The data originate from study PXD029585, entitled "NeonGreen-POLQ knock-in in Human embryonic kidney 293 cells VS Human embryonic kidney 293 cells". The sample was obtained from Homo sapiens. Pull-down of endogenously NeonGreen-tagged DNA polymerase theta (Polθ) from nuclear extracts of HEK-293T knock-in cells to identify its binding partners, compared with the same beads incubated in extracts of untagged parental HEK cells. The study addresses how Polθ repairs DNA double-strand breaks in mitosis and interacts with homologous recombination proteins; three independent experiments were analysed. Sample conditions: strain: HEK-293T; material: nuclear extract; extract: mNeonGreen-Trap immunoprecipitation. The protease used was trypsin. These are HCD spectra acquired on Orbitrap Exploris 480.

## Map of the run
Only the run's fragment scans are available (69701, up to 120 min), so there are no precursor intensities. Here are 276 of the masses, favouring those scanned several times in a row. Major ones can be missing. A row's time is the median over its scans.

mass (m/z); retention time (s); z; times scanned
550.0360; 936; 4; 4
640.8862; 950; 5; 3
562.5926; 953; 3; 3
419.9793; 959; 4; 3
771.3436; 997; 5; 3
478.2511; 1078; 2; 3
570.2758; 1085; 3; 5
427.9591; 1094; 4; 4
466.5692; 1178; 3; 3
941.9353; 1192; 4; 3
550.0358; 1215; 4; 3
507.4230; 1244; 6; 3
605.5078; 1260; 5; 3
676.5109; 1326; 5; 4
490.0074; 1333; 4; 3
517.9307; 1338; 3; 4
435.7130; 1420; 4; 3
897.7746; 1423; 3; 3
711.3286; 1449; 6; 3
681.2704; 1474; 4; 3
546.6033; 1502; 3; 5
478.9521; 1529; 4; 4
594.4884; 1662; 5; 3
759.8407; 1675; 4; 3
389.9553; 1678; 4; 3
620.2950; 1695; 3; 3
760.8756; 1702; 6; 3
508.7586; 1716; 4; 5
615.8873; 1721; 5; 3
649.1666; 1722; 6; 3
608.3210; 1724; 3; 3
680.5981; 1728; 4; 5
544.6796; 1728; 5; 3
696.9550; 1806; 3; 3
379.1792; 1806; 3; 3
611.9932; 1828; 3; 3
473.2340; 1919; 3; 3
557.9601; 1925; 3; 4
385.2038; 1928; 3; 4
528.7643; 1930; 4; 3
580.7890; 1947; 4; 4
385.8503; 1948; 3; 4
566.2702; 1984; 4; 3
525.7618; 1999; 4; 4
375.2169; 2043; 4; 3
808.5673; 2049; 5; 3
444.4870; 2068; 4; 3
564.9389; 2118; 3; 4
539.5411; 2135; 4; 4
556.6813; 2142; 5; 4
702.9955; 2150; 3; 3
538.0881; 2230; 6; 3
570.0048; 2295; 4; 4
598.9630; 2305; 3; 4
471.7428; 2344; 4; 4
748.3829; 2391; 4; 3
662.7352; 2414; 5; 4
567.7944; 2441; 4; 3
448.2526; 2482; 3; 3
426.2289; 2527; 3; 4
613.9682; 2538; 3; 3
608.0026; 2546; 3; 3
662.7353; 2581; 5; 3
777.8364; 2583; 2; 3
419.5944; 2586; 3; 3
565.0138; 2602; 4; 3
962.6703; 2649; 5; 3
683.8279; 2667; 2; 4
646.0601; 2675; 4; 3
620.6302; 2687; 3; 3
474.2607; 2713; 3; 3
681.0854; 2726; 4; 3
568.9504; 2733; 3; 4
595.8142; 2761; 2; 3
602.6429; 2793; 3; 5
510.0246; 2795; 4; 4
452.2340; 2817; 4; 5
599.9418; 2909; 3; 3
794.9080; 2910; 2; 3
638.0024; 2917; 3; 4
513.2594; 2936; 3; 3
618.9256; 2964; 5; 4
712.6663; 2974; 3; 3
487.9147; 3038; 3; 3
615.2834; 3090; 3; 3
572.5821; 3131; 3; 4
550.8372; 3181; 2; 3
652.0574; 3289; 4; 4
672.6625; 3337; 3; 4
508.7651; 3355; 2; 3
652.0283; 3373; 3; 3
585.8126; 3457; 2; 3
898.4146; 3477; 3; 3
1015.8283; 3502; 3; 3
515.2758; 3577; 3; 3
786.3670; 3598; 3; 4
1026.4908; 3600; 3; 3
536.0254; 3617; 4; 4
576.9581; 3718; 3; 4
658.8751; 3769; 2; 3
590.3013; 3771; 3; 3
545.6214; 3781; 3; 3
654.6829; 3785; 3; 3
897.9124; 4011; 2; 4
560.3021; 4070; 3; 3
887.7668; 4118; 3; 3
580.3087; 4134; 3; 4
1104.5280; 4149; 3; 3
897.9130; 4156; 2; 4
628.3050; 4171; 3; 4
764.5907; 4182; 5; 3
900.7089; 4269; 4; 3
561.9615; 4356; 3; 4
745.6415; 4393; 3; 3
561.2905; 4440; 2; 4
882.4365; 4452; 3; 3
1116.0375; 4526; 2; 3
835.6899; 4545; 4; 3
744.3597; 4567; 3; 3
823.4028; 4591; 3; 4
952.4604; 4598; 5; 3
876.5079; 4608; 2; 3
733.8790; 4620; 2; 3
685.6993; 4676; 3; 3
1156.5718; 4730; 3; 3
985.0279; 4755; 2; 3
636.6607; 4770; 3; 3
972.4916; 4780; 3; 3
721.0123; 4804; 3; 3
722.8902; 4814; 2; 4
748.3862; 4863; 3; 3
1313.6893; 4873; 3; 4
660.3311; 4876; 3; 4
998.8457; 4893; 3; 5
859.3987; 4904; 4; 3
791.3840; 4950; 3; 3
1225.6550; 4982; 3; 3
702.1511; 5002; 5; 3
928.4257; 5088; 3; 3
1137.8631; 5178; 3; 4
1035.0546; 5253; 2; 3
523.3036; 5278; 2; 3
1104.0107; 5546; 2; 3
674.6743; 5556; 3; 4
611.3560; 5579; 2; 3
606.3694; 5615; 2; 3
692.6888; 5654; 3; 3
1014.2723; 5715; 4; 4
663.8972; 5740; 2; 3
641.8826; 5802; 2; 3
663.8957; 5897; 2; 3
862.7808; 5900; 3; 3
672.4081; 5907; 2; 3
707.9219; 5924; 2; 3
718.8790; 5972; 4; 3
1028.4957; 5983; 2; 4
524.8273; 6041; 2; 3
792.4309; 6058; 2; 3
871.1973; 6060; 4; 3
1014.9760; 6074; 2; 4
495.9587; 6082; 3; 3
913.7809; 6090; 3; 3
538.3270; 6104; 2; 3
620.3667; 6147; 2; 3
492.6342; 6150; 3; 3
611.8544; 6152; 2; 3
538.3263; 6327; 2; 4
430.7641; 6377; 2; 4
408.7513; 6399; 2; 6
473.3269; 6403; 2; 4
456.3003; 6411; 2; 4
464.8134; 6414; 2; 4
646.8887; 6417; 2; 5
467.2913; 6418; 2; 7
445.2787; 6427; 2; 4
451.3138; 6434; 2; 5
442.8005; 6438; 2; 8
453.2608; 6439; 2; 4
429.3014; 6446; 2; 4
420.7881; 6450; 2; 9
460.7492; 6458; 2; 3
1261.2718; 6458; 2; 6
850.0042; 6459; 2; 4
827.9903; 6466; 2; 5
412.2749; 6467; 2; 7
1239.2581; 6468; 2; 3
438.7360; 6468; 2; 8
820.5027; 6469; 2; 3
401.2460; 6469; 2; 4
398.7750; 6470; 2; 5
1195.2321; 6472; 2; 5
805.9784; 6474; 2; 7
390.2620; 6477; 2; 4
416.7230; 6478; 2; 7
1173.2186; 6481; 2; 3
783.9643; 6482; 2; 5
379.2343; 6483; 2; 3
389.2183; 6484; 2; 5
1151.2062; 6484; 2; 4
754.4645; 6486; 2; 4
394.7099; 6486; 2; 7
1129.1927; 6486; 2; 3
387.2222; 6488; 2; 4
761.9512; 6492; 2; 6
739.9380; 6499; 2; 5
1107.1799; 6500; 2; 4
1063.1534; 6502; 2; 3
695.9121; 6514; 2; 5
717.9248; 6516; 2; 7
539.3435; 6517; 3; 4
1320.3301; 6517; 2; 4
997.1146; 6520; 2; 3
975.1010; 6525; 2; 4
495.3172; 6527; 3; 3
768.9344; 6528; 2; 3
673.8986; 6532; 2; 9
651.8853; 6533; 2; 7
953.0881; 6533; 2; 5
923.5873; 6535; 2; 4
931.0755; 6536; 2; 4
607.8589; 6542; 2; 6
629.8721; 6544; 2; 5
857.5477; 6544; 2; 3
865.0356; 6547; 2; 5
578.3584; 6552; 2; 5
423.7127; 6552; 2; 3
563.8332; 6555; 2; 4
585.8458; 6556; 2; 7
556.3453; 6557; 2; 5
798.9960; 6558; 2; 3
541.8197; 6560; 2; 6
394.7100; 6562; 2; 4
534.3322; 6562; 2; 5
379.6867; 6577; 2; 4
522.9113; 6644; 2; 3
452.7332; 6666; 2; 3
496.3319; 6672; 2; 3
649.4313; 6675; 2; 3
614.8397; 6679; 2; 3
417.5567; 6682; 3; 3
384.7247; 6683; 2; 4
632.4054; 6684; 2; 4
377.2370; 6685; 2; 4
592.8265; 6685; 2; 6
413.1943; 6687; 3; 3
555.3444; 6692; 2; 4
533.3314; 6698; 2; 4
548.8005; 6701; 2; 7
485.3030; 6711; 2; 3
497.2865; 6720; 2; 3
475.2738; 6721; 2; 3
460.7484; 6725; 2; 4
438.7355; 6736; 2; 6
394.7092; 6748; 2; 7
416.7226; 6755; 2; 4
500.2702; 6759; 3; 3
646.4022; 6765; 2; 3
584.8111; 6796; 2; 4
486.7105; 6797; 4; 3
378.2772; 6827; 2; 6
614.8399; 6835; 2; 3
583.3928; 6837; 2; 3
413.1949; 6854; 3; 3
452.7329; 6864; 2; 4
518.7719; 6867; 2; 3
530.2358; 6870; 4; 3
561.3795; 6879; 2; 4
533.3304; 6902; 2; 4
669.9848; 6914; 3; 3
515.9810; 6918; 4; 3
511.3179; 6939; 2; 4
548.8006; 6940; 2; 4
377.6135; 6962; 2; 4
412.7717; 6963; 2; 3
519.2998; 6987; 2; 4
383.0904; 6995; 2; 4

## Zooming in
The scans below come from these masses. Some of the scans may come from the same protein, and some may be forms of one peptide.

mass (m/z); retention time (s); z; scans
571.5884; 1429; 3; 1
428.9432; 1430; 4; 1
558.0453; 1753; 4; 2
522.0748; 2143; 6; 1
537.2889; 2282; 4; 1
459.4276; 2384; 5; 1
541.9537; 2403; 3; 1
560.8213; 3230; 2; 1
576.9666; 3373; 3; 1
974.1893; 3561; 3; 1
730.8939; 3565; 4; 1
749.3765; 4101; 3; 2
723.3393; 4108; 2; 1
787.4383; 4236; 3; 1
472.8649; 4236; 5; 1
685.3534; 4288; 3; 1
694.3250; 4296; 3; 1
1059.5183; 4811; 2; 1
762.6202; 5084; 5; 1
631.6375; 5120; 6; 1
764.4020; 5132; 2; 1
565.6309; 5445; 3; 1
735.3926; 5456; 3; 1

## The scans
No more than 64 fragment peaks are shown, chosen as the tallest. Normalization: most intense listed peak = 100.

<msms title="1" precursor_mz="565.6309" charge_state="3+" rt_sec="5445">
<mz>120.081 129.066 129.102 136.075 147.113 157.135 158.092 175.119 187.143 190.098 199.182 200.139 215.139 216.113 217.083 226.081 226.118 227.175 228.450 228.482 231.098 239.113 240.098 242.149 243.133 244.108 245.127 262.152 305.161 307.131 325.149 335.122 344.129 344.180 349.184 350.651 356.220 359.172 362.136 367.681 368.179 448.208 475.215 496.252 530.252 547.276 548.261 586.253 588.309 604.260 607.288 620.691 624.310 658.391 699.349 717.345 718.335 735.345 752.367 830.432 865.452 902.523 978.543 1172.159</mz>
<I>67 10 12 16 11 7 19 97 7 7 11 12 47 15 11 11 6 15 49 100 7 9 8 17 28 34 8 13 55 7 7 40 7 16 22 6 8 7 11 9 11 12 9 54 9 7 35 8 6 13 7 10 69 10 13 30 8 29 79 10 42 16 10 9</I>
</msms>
Proposed peptide: LEMTELLLQQFSSR (99%)
Identified fragments:
120.081 → immonium F
158.092 → y1-NH3
175.119 → y1
199.182 → int(LL-CO)
215.139 → a2
227.175 → int(LL)
231.098 → int(TE)
242.149 → int(LQ)
243.133 → b2
245.127 → y2-NH3
262.152 → y2
344.129 → int(EMT-H2O)
344.180 → int(TEL)
349.184 → y3
356.220 → int(ELL)
362.136 → int(EMT)
367.681 → y6-H2O^2+
368.179 → y6-NH3^2+
475.215 → b4
496.252 → y4
586.253 → b5-H2O
604.260 → b5
607.288 → y5-NH3
624.310 → y5
699.349 → b6-H2O
717.345 → b6
735.345 → y6-NH3
752.367 → y6
830.432 → b7
865.452 → y7
978.543 → y8

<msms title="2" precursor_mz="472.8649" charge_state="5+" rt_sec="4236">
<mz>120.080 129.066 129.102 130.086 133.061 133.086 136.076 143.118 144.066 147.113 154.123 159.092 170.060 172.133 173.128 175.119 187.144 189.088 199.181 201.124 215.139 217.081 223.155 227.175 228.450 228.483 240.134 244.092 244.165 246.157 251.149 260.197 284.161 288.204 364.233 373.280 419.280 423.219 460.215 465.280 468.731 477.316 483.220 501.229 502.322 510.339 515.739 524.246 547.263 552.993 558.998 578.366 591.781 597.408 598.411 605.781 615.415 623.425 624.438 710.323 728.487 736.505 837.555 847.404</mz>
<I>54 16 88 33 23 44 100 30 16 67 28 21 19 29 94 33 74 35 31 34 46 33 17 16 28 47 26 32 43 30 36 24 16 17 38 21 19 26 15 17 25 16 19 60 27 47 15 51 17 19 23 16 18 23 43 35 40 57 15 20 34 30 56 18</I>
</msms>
Proposed peptide: DQKEPPSHQYLSLTLLHLLK (99%)
Identified fragments:
129.102 → y1-H2O
130.086 → y1-NH3
136.076 → immonium Y
147.113 → y1
187.144 → y3^2+
244.092 → b2
260.197 → y2
364.233 → int(LLH)
373.280 → y3
419.280 → y7^2+
460.215 → b8^2+
465.280 → int(TLLH)
477.316 → int(LLHL)
483.220 → b4-H2O
501.229 → b4
510.339 → y4
524.246 → b9^2+
547.263 → int(PPSHQ)
605.781 → b10^2+
623.425 → y5
710.323 → int(PPSHQY)
736.505 → y6
837.555 → y7

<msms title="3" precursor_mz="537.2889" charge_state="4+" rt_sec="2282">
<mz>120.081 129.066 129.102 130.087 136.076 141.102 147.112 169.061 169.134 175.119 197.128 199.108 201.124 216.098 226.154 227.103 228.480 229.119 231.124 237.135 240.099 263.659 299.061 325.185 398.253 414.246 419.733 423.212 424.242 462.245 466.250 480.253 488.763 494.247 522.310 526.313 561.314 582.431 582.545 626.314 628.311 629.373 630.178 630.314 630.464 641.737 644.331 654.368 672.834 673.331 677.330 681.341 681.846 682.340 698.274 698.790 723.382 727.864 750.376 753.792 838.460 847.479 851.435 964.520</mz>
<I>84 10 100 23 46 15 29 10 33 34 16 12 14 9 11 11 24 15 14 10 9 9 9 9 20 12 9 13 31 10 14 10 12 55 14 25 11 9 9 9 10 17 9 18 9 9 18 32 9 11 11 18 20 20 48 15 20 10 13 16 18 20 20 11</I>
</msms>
Proposed peptide: RQLQQLQEGTLQEYQKR (99%)
Identified fragments:
136.076 → immonium Y
175.119 → y1
263.659 → b4^2+
398.253 → b3
414.246 → y3-NH3
466.250 → y15^4+
526.313 → b4
626.314 → y10^2+
654.368 → b5
681.341 → y11-H2O^2+
681.846 → y11-NH3^2+
723.382 → y5
851.435 → y6
964.520 → y7

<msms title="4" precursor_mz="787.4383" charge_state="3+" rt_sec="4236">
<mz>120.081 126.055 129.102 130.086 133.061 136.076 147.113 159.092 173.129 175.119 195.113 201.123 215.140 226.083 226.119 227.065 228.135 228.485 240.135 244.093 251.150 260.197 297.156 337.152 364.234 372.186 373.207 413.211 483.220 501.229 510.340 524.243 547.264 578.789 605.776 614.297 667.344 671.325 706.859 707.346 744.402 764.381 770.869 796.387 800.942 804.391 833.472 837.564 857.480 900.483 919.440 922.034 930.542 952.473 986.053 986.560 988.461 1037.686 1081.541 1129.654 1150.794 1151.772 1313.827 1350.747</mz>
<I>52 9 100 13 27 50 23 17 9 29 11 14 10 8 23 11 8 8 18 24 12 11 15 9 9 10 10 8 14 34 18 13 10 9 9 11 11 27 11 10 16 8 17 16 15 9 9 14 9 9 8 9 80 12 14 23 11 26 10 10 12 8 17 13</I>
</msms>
Same neutral mass as scan 2, at another charge and at about the same time. Recurring here: scan 2's b2, b4, b9^2+, b10^2+, y1, y2, y4 and y7.
Proposed peptide: DQKEPPSHQYLSLTLLHLLK (99%)
Identified fragments:
129.102 → y1-H2O
130.086 → y1-NH3
136.076 → immonium Y
147.113 → y1
173.129 → int(LS-CO)
195.113 → int(PP)
201.123 → int(LS)
215.140 → int(LT)
226.083 → b2-H2O
227.065 → b2-NH3
244.093 → b2
251.150 → int(LH)
260.197 → y2
364.234 → int(LLH)
372.186 → b3
483.220 → b4-H2O
501.229 → b4
510.340 → y4
524.243 → b9^2+
547.264 → int(PPSHQ)
605.776 → b10^2+
804.391 → b14-NH3^2+
833.472 → y14^2+
837.564 → y7
919.440 → b8
922.034 → y16-NH3^2+
930.542 → y16^2+
986.053 → y17-H2O^2+
986.560 → y17-NH3^2+
1037.686 → y9
1313.827 → y11

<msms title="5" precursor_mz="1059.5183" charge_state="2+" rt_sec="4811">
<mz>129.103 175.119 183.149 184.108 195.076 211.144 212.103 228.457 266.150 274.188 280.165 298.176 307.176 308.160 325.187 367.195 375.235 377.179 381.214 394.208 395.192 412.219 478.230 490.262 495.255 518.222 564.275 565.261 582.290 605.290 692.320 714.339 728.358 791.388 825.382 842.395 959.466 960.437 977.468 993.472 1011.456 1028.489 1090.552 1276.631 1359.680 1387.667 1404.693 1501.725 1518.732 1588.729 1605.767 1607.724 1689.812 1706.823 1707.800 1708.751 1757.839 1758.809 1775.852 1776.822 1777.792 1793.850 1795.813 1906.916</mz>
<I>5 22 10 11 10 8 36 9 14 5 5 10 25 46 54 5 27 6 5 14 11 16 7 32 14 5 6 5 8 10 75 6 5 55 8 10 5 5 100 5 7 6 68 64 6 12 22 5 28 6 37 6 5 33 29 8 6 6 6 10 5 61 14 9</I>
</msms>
Proposed peptide: NPLSTSNQWLWVSDDTVR (99%)
Identified fragments:
175.119 → y1
183.149 → int(PL-CO)
184.108 → a2
195.076 → b2-NH3
211.144 → int(PL)
212.103 → b2
274.188 → y2
280.165 → int(PLS-H2O)
298.176 → int(PLS)
307.176 → b3-H2O
308.160 → b3-NH3
325.187 → b3
375.235 → y3
394.208 → b4-H2O
395.192 → b4-NH3
412.219 → b4
490.262 → y4
495.255 → b5-H2O
582.290 → b6-H2O
605.290 → y5
692.320 → y6
714.339 → b7
791.388 → y7
842.395 → b8
959.466 → y8-H2O
960.437 → y8-NH3
977.468 → y8
1011.456 → b9-NH3
1028.489 → b9
1090.552 → y9
1276.631 → y10
1387.667 → y11-NH3
1404.693 → y11
1518.732 → y12
1588.729 → y13-NH3
1605.767 → y13
1706.823 → y14
1776.822 → y15-NH3
1793.850 → y15
1906.916 → y16

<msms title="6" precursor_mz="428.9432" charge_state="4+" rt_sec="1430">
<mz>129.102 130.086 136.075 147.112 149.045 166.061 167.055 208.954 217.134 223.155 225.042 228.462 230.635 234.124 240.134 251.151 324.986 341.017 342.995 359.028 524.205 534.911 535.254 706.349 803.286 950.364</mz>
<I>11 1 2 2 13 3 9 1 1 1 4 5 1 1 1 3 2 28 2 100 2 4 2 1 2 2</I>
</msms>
Proposed peptide: LHTGEKPYM[Oxidation]CTECGK (60%)
Identified fragments:
129.102 → y1-H2O
130.086 → y1-NH3
136.075 → immonium Y
147.112 → y1
223.155 → a2
251.151 → b2
524.205 → y9^2+

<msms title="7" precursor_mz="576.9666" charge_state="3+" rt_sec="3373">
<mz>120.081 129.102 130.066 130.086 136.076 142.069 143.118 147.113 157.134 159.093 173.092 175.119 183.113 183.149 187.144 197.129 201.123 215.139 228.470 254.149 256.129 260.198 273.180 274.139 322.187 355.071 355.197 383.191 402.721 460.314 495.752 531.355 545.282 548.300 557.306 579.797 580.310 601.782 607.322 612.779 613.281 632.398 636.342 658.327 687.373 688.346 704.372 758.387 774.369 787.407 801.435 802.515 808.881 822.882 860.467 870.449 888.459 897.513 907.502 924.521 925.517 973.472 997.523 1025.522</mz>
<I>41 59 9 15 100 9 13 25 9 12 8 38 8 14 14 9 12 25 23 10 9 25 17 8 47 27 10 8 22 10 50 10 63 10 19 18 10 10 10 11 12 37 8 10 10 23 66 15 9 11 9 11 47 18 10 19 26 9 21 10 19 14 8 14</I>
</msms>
Proposed peptide: RLTADMISHPLGDFR (99%)
Identified fragments:
120.081 → immonium F
175.119 → y1
322.187 → y2
383.191 → int(PLGD)
557.306 → b5
607.322 → y5
688.346 → b6
704.372 → y6
801.435 → b7
860.467 → a8
870.449 → b8-H2O
888.459 → b8
997.523 → a9
1025.522 → b9

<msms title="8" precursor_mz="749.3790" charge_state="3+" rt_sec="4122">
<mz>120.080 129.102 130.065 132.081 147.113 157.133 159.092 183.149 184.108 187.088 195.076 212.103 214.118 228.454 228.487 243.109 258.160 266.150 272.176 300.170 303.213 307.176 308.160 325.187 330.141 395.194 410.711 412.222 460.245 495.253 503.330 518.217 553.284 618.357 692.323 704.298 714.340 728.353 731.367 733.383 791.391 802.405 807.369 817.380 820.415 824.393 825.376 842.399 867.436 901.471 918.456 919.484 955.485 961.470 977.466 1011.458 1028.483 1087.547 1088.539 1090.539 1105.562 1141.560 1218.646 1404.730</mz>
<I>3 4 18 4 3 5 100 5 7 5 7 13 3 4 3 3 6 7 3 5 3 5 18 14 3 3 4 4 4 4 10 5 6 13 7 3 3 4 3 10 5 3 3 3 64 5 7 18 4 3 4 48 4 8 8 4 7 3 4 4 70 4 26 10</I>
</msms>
Compared with scan 5, the neutral mass is about 128.09 Da heavier. Recurring here: that scan's b2, b3, b4, b7, b8 and b9. Shifted by that mass: that scan's y1 to 303.213 (y2 here), y3 to 503.330 (y4 here), y4 to 618.357 (y5 here), y5 to 733.383 (y6 here), y6 to 820.415 (y7 here).
Proposed peptide: NPLSTSNQWLWVSDDTVRK (99%)
Identified fragments:
129.102 → y1-H2O
147.113 → y1
159.092 → immonium W
184.108 → a2
195.076 → b2-NH3
212.103 → b2
243.109 → int(NQ)
272.176 → int(WL-CO)
300.170 → int(WL)
303.213 → y2
307.176 → b3-H2O
308.160 → b3-NH3
325.187 → b3
330.141 → int(SNQ)
395.194 → b4-NH3
410.711 → y7^2+
412.222 → b4
460.245 → y8^2+
495.253 → b5-H2O
503.330 → y4
553.284 → y9^2+
618.357 → y5
714.340 → b7
733.383 → y6
802.405 → y7-H2O
820.415 → y7
824.393 → b8-H2O
825.376 → b8-NH3
842.399 → b8
867.436 → y14^2+
901.471 → y8-H2O
919.484 → y8
961.470 → y16^2+
1011.458 → b9-NH3
1028.483 → b9
1087.547 → y9-H2O
1088.539 → y9-NH3
1105.562 → y9
1141.560 → b10
1218.646 → y10
1404.730 → y11

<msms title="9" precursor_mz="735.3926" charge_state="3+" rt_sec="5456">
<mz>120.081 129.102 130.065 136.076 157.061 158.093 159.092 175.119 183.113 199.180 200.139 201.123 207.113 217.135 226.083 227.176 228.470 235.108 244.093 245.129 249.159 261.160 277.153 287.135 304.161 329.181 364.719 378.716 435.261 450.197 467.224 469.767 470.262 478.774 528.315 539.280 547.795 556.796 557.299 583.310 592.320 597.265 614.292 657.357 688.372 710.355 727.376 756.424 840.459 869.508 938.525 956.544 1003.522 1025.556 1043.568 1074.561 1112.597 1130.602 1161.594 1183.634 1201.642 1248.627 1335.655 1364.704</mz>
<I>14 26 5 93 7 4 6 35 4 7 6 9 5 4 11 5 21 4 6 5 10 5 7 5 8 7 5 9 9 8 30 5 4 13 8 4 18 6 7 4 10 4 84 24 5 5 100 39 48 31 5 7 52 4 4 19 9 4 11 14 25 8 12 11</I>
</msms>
Proposed peptide: KASLQEVLSSSAYLLFYER (99%)
Identified fragments:
120.081 → immonium F
136.076 → immonium Y
158.093 → y1-NH3
175.119 → y1
183.113 → b2-NH3
199.180 → int(LL-CO)
200.139 → b2
201.123 → int(SL)
207.113 → int(AY-CO)
227.176 → int(LL)
235.108 → int(AY)
249.159 → int(YL-CO)
261.160 → int(LF)
277.153 → int(YL)
287.135 → y2-NH3
304.161 → y2
329.181 → b6^2+
378.716 → b7^2+
435.261 → b8^2+
450.197 → y3-NH3
467.224 → y3
469.767 → b9-H2O^2+
470.262 → b9-NH3^2+
478.774 → b9^2+
528.315 → b5
556.796 → b11-H2O^2+
557.299 → b11-H2O^2+ 13C
592.320 → b12-H2O^2+
597.265 → y4-NH3
614.292 → y4
657.357 → b6
710.355 → y5-NH3
727.376 → y5
756.424 → b7
840.459 → y6
869.508 → b8
938.525 → b9-H2O
956.544 → b9
1003.522 → y7
1025.556 → b10-H2O
1043.568 → b10
1074.561 → y8
1112.597 → b11-H2O
1130.602 → b11
1161.594 → y9
1183.634 → b12-H2O
1201.642 → b12
1248.627 → y10
1335.655 → y11
1364.704 → b13

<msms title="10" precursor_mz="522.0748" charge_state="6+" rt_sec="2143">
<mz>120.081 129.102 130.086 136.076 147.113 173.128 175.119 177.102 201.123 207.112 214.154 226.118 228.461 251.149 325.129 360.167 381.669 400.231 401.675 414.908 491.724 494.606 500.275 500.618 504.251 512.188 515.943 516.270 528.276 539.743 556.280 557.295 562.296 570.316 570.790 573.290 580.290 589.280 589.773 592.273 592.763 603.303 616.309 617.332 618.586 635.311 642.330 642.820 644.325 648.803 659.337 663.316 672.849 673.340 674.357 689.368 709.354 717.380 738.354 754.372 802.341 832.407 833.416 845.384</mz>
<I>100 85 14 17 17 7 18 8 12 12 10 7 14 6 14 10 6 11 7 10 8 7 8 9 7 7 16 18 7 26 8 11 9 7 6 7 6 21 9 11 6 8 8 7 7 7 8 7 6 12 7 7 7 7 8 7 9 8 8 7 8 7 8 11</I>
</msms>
Proposed peptide: HTM[Oxidation]HVGR[Methyl]GGDVFGDTSFLSNHGGSSGSTHR (30%); or HTM[Oxidation]HVGRGGD[Methyl]VFGDTSFLSNHGGSSGSTHR (5%)
Localization is not certain.
Identified fragments under the best match:
120.081 → immonium F
175.119 → y1
207.112 → y3^2+
360.167 → b10^3+
491.724 → y10^2+
539.743 → b10^2+
589.280 → b11^2+
648.803 → y13^2+
845.384 → y9

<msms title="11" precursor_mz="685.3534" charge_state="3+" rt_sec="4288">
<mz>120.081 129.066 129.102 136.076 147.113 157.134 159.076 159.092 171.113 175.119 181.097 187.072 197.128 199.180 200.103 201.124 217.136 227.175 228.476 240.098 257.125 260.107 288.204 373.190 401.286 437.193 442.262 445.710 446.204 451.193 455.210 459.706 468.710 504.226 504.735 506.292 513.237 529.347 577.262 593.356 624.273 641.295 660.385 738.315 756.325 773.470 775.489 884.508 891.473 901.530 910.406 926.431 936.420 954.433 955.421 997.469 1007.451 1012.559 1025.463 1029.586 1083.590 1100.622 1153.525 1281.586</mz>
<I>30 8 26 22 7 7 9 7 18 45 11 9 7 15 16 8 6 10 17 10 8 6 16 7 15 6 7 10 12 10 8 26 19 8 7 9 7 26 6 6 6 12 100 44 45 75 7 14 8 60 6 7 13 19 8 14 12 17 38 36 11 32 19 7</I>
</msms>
Proposed peptide: EGSPRDNPTAQQIMQLLR (99%)
Identified fragments:
159.076 → a2
175.119 → y1
187.072 → b2
199.180 → int(LL-CO)
200.103 → int(AQ)
227.175 → int(LL)
257.125 → int(QQ)
260.107 → int(MQ)
288.204 → y2
373.190 → int(QIM)
401.286 → y3
468.710 → b9-H2O^2+
504.226 → b10-H2O^2+
513.237 → b10^2+
529.347 → y4
577.262 → b11^2+
624.273 → b6-H2O
641.295 → b12^2+
660.385 → y5
738.315 → b7-H2O
756.325 → b7
773.470 → y6
884.508 → y7-NH3
901.530 → y7
926.431 → a9
936.420 → b9-H2O
954.433 → b9
997.469 → a10
1007.451 → b10-H2O
1012.559 → y8-NH3
1025.463 → b10
1029.586 → y8
1083.590 → y9-NH3
1100.622 → y9
1153.525 → b11
1281.586 → b12

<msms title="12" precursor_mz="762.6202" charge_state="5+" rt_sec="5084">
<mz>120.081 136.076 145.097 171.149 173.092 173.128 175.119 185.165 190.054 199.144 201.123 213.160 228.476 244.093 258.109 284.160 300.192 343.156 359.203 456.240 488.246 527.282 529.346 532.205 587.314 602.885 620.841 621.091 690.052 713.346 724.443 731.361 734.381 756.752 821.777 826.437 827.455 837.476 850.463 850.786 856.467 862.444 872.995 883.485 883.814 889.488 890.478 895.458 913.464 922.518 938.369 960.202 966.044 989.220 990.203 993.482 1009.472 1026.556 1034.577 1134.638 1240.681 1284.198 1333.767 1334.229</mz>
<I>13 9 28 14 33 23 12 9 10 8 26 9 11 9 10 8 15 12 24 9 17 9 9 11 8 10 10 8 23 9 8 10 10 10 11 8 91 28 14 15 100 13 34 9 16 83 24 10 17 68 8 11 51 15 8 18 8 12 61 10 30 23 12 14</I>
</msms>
Proposed peptide: TATSLAEGLSLVVSPDSIHSVAPENEGRLVHIIGALR (90%)
Identified fragments:
145.097 → a2
171.149 → int(VV-CO)
173.092 → b2
173.128 → int(SL-CO)
175.119 → y1
185.165 → int(LV-CO)
199.144 → int(VV)
201.123 → int(SL)
213.160 → int(LV)
244.093 → int(EN)
258.109 → int(AEG)
284.160 → int(VSP)
300.192 → int(SLV)
343.156 → b4-H2O
456.240 → b5-H2O
527.282 → b6-H2O
529.346 → y5
602.885 → y11^2+
690.052 → y19^3+
713.346 → b8-H2O
731.361 → b8
756.752 → y21^3+
826.437 → b9-H2O
827.455 → y23^3+
837.476 → y15^2+
856.467 → y24^3+
872.995 → y16^2+
889.488 → y25^3+
913.464 → b10-H2O
922.518 → y17^2+
960.202 → y27^3+
966.044 → y18^2+
989.220 → y28^3+
1026.556 → b11-H2O
1034.577 → y19^2+
1134.638 → y21^2+
1240.681 → y23^2+
1284.198 → y24^2+

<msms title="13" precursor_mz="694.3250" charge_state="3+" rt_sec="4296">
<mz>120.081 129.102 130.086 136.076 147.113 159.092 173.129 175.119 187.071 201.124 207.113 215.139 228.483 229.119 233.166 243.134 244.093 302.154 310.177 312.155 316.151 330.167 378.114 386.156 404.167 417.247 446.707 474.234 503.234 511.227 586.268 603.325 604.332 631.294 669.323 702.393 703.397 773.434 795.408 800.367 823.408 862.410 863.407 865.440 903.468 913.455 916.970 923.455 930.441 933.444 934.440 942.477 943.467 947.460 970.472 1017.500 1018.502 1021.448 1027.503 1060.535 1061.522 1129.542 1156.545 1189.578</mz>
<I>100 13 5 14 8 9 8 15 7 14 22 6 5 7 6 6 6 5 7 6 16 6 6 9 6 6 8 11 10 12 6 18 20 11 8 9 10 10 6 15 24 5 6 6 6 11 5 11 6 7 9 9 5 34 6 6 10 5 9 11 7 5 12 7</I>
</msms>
Proposed peptide: HEHVQFNEFLMMDIYK (99%)
Identified fragments:
120.081 → immonium F
129.102 → y1-H2O
130.086 → y1-NH3
136.076 → immonium Y
147.113 → y1
310.177 → y2
316.151 → b5^2+
378.114 → int(MMD)
386.156 → b3-H2O
404.167 → b3
446.707 → b7^2+
503.234 → b4
511.227 → b8^2+
631.294 → b5
669.323 → y5
800.367 → y6
913.455 → y7
1021.448 → b8
Likely also present: SFDQRDLAQDEAVWLER [z=3] - y1 175.119, y3 417.247, y4 603.325, y5 702.393, y6 773.434, b7 862.410, b8 933.444, y8 1017.500

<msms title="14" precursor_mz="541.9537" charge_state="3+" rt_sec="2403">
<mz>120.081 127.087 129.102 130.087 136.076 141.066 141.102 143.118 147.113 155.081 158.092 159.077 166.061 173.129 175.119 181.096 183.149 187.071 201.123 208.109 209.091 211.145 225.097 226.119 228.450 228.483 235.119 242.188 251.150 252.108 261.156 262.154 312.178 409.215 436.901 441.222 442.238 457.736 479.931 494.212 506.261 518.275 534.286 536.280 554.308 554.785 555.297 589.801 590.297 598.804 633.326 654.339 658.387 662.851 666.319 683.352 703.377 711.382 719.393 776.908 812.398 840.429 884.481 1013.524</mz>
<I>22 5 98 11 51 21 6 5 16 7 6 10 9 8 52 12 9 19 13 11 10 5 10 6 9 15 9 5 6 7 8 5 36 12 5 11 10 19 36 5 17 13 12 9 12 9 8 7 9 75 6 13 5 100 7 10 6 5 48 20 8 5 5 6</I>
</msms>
Proposed peptide: ADLKERVEELEHR (99%)
Identified fragments:
158.092 → y1-NH3
159.077 → a2
175.119 → y1
187.071 → b2
242.188 → int(LK)
312.178 → y2
441.222 → y3
442.238 → y10^3+
479.931 → y11^3+
518.275 → y12^3+
534.286 → y8^2+
536.280 → parent-NH3^3+
554.308 → y4
589.801 → y9-H2O^2+
590.297 → y9-NH3^2+
598.804 → y9^2+
654.339 → y10-NH3^2+
662.851 → y10^2+
666.319 → y5-NH3
683.352 → y5
719.393 → y11^2+
776.908 → y12^2+
812.398 → y6

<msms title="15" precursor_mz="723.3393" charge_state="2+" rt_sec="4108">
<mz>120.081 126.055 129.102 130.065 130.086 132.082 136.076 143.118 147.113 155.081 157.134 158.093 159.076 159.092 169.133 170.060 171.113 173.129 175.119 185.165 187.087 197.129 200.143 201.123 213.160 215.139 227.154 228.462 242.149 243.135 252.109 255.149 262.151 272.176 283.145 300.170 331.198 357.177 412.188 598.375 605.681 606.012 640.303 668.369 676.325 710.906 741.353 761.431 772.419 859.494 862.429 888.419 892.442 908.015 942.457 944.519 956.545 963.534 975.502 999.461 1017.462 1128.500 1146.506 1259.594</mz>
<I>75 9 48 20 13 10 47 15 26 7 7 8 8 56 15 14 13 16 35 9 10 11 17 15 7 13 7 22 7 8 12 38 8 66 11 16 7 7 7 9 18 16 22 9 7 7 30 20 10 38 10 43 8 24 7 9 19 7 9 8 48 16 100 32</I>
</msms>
Proposed peptide: WLEEFTSQYSR (99%)
Identified fragments:
120.081 → immonium F
136.076 → immonium Y
158.093 → y1-NH3
159.092 → immonium W
175.119 → y1
215.139 → int(LE-CO)
243.135 → int(LE)
262.151 → y2
272.176 → a2
300.170 → b2
640.303 → y5
741.353 → y6
888.419 → y7
999.461 → y8-H2O
1017.462 → y8
1128.500 → y9-H2O
1146.506 → y9
1259.594 → y10

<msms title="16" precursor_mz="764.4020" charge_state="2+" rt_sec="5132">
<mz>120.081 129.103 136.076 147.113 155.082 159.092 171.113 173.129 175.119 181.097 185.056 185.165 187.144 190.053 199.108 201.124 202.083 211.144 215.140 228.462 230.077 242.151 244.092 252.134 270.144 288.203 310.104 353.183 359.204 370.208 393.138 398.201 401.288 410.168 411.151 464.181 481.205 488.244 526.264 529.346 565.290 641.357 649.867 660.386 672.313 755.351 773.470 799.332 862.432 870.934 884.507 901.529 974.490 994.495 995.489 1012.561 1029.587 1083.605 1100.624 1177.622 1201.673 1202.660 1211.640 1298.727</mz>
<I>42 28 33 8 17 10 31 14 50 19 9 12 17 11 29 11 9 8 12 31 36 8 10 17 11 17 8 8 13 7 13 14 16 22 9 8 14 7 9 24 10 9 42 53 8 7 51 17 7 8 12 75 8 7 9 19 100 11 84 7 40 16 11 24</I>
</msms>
Compared with scan 11, the neutral mass is about 526.25 Da lighter. Shared peaks include scan 11's y2, y3, y4, y5, y6, y7, y8 and y9. Shifted by that mass: scan 11's b7 to 230.077 (b2 here).
Proposed peptide: DNPTAQQIMQLLR (99%)
Identified fragments:
171.113 → int(PT-CO)
175.119 → y1
181.097 → int(PT-H2O)
199.108 → int(PT)
202.083 → a2
230.077 → b2
242.151 → int(QI)
252.134 → int(PTA-H2O)
270.144 → int(PTA)
288.203 → y2
310.104 → b3-NH3
370.208 → int(QQI)
398.201 → int(PTAQ)
401.288 → y3
410.168 → b4-H2O
411.151 → b4-NH3
481.205 → b5-H2O
526.264 → int(PTAQQ)
529.346 → y4
641.357 → y11-NH3^2+
649.867 → y11^2+
660.386 → y5
773.470 → y6
884.507 → y7-NH3
901.529 → y7
1012.561 → y8-NH3
1029.587 → y8
1083.605 → y9-NH3
1100.624 → y9
1201.673 → y10
1298.727 → y11

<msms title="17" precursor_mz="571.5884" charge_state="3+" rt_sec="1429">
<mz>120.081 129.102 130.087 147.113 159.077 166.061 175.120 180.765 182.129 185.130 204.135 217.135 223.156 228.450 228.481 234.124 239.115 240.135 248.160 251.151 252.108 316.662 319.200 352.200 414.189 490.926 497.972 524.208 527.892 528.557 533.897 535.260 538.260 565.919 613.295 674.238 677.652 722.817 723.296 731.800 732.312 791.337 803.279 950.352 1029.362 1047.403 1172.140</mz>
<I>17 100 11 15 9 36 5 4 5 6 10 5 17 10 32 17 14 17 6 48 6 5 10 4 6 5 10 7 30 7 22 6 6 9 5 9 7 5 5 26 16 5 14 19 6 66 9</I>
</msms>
Proposed peptide: LHTGEKPYM[Oxidation]CTECGK (99%)
Identified fragments:
129.102 → y1-H2O
130.087 → y1-NH3
147.113 → y1
204.135 → y2
223.156 → a2
251.151 → b2
352.200 → b3
524.208 → y9^2+
533.897 → y14^3+
538.260 → b5
565.919 → parent-NH3^3+
723.296 → y13-NH3^2+
731.800 → y13^2+
791.337 → y14-H2O^2+
950.352 → y8
1047.403 → y9

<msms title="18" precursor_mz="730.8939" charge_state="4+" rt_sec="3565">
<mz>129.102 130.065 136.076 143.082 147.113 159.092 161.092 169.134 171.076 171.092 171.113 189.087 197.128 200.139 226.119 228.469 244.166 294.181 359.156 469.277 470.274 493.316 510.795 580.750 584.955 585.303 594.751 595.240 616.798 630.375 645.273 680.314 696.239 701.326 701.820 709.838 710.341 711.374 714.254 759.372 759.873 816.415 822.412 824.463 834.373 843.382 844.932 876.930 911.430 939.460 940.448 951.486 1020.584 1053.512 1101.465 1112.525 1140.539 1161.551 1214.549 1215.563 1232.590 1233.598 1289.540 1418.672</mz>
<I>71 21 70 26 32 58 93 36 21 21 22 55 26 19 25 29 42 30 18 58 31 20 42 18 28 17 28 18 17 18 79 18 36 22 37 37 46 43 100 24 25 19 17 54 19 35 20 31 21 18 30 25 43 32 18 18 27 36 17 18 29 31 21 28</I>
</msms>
Proposed peptide: LNKNPGPTLELQDGPGAPTPVLNQPGAPK (90%)
Identified fragments:
129.102 → y1-H2O
147.113 → y1
200.139 → a2
244.166 → y2
469.277 → y5
470.274 → b4
510.795 → y10^2+
711.374 → y7
824.463 → y8
1020.584 → y10

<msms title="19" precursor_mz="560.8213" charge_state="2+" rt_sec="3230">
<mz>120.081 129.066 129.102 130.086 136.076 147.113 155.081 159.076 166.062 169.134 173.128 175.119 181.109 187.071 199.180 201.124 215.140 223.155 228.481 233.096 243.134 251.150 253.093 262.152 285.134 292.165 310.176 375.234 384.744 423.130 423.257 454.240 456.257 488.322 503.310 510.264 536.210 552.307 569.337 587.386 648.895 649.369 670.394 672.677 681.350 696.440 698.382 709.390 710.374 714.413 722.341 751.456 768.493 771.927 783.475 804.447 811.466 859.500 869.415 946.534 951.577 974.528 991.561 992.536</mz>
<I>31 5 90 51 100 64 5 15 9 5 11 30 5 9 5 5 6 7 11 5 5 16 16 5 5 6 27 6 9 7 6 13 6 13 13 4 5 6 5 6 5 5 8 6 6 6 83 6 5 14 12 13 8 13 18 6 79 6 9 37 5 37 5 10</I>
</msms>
Proposed peptide: DALRLELYK (99%)
Identified fragments:
129.102 → y1-H2O
130.086 → y1-NH3
136.076 → immonium Y
147.113 → y1
159.076 → a2
187.071 → b2
215.140 → int(LE-CO)
243.134 → int(LE)
292.165 → y2-H2O
310.176 → y2
423.257 → y3
456.257 → b4
503.310 → y8^2+
552.307 → y4
569.337 → b5
681.350 → b6-NH3
698.382 → b6
783.475 → a7
811.466 → b7
946.534 → a8
974.528 → b8

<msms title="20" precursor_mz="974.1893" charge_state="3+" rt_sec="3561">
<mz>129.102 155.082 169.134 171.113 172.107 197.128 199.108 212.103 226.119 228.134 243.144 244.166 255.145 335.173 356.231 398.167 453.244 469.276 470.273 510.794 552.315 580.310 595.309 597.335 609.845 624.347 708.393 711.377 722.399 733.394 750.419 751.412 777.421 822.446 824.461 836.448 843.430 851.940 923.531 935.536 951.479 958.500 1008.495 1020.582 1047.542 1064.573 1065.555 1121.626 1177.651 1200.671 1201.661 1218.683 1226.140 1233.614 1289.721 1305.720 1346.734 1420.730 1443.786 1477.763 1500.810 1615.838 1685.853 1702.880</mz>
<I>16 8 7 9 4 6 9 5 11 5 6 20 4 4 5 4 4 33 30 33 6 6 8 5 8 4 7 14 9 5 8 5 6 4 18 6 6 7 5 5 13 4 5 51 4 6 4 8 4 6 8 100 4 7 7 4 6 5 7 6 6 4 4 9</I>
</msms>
Same neutral mass as scan 18, in a different charge state and at about the same time. Recurring here: that scan's b4, y2, y5, y7, y8, y10 and y10^2+.
Proposed peptide: LNKNPGPTLELQDGPGAPTPVLNQPGAPK (99%)
Identified fragments:
129.102 → y1-H2O
155.082 → int(PG)
169.134 → int(PV-CO)
171.113 → int(PT-CO)
197.128 → int(PV)
199.108 → int(PT)
212.103 → int(NP)
226.119 → int(QP)
228.134 → b2
243.144 → int(NK)
244.166 → y2
356.231 → b3
398.167 → int(QDGP)
453.244 → b4-NH3
469.276 → y5
470.273 → b4
510.794 → y10^2+
552.315 → y11-H2O^2+
580.310 → y6-NH3
595.309 → int(PGPTLE)
597.335 → y6
609.845 → y12^2+
624.347 → b6
711.377 → y7
722.399 → y15^2+
822.446 → b8
824.461 → y8
843.430 → b17-NH3^2+
851.940 → b17^2+
923.531 → y9
935.536 → b9
1020.582 → y10
1047.542 → b10-NH3
1064.573 → b10
1121.626 → y11
1177.651 → b11
1200.671 → y12-H2O
1201.661 → y12-NH3
1218.683 → y12
1226.140 → y25^2+
1289.721 → y13
1305.720 → b12
1346.734 → y14
1420.730 → b13
1443.786 → y15
1477.763 → b14
1500.810 → y16
1615.838 → y17
1685.853 → b17-NH3
1702.880 → b17

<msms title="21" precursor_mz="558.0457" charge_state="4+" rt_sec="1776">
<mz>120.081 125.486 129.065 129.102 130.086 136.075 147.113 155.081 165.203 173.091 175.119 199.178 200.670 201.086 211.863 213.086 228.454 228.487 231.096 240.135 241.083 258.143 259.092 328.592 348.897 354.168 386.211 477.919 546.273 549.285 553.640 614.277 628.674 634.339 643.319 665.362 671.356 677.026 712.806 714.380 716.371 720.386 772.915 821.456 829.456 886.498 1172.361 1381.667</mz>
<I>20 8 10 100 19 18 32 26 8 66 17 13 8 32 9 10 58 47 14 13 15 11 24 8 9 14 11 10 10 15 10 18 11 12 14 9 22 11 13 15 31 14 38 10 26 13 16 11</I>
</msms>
Proposed peptide: not identified

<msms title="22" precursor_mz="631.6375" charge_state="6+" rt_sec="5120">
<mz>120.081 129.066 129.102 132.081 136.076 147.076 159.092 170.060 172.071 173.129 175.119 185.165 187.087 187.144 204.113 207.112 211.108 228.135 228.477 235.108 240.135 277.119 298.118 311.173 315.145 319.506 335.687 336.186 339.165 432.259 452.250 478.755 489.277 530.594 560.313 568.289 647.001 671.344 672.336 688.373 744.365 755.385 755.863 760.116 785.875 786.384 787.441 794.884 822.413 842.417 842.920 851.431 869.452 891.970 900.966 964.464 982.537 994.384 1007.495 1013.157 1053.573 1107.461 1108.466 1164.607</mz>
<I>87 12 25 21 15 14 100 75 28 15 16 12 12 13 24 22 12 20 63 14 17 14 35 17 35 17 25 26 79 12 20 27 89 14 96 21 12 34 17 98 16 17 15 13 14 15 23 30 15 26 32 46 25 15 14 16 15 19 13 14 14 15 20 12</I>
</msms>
Proposed peptide: WQISSFEEQDAHELFHVITSSLEDERDRQPR (90%)
Identified fragments:
120.081 → immonium F
159.092 → immonium W
175.119 → y1
298.118 → b2-NH3
315.145 → b2
319.506 → y7^3+
336.186 → y5^2+
478.755 → y7^2+
744.365 → y12^2+
785.875 → y13-H2O^2+
786.384 → y13-H2O^2+ 13C
794.884 → y13^2+
842.417 → y14-H2O^2+
842.920 → y14-NH3^2+
851.431 → y14^2+
900.966 → y15^2+

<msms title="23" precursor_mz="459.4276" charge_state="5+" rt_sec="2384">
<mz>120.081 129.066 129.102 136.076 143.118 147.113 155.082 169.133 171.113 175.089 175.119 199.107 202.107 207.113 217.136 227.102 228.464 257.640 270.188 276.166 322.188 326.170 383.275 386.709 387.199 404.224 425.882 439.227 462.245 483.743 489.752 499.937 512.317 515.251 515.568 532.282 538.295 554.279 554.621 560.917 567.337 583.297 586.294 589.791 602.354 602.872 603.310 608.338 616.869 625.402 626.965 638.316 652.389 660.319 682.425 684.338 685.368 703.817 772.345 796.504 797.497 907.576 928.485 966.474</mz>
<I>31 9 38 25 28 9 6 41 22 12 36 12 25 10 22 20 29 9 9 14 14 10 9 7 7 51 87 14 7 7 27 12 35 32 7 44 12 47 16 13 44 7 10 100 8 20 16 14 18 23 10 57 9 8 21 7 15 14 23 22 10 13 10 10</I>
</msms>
Proposed peptide: LMAVVVHHGDMHSGHFVTYR (90%)
Identified fragments:
120.081 → immonium F
136.076 → immonium Y
175.119 → y1
217.136 → a2
439.227 → y3
483.743 → y8^2+
538.295 → y4
560.917 → y14^3+
626.965 → y16^3+
685.368 → y5
703.817 → y12^2+
772.345 → y13^2+
966.474 → y8

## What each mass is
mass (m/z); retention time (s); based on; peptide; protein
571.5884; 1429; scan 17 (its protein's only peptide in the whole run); LHTGEKPYM[Oxidation]CTECGK; ZNF630 (rests on one peptide)
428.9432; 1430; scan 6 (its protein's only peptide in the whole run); LHTGEKPYM[Oxidation]CTECGK (uncertain); ZNF630, if the peptide is right (rests on one peptide)
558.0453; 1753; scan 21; unknown; -
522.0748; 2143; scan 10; HTM[Oxidation]HVGR[Methyl]GGDVFGDTSFLSNHGGSSGSTHR (only a guess); CDC42EP1, if the peptide is right
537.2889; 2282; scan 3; RQLQQLQEGTLQEYQKR; SUDS3
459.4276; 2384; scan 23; LMAVVVHHGDMHSGHFVTYR; USP30
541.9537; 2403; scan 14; ADLKERVEELEHR; GOLGA2
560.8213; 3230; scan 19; DALRLELYK; GOLGA2
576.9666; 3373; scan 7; RLTADMISHPLGDFR; CDC42EP1
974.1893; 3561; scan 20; LNKNPGPTLELQDGPGAPTPVLNQPGAPK; USP30
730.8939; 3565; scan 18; LNKNPGPTLELQDGPGAPTPVLNQPGAPK; USP30
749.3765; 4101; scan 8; NPLSTSNQWLWVSDDTVRK; USP30
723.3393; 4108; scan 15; WLEEFTSQYSR; USP30
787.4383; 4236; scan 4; DQKEPPSHQYLSLTLLHLLK; USP30
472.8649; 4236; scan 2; DQKEPPSHQYLSLTLLHLLK; USP30
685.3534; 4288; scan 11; EGSPRDNPTAQQIMQLLR; GOLGA2
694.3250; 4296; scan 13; HEHVQFNEFLMMDIYK; USP30
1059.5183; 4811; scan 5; NPLSTSNQWLWVSDDTVR; USP30
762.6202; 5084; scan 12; TATSLAEGLSLVVSPDSIHSVAPENEGRLVHIIGALR; TMEM43
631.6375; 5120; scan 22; WQISSFEEQDAHELFHVITSSLEDERDRQPR; USP30
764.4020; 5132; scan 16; DNPTAQQIMQLLR; GOLGA2
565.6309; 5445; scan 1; LEMTELLLQQFSSR; GOLGA2
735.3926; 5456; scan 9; KASLQEVLSSSAYLLFYER; USP30

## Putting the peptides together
- Scans 1, 11, 14, 16 and 19: 5 peptides of Golgin subfamily A member 2 (GOLGA2, Q08379). These scans cover residues 294-302, 342-355, 820-832 and 951-968 of its 1002 residues.
- Scans 2, 4, 5, 8, 9, 13, 15, 18, 20, 22 and 23: 9 peptides of Ubiquitin carboxyl-terminal hydrolase 30 (USP30, Q70CQ3). These scans cover residues 95-125, 152-182, 340-355, 370-398, 438-457 and 465-501 of its 517 residues.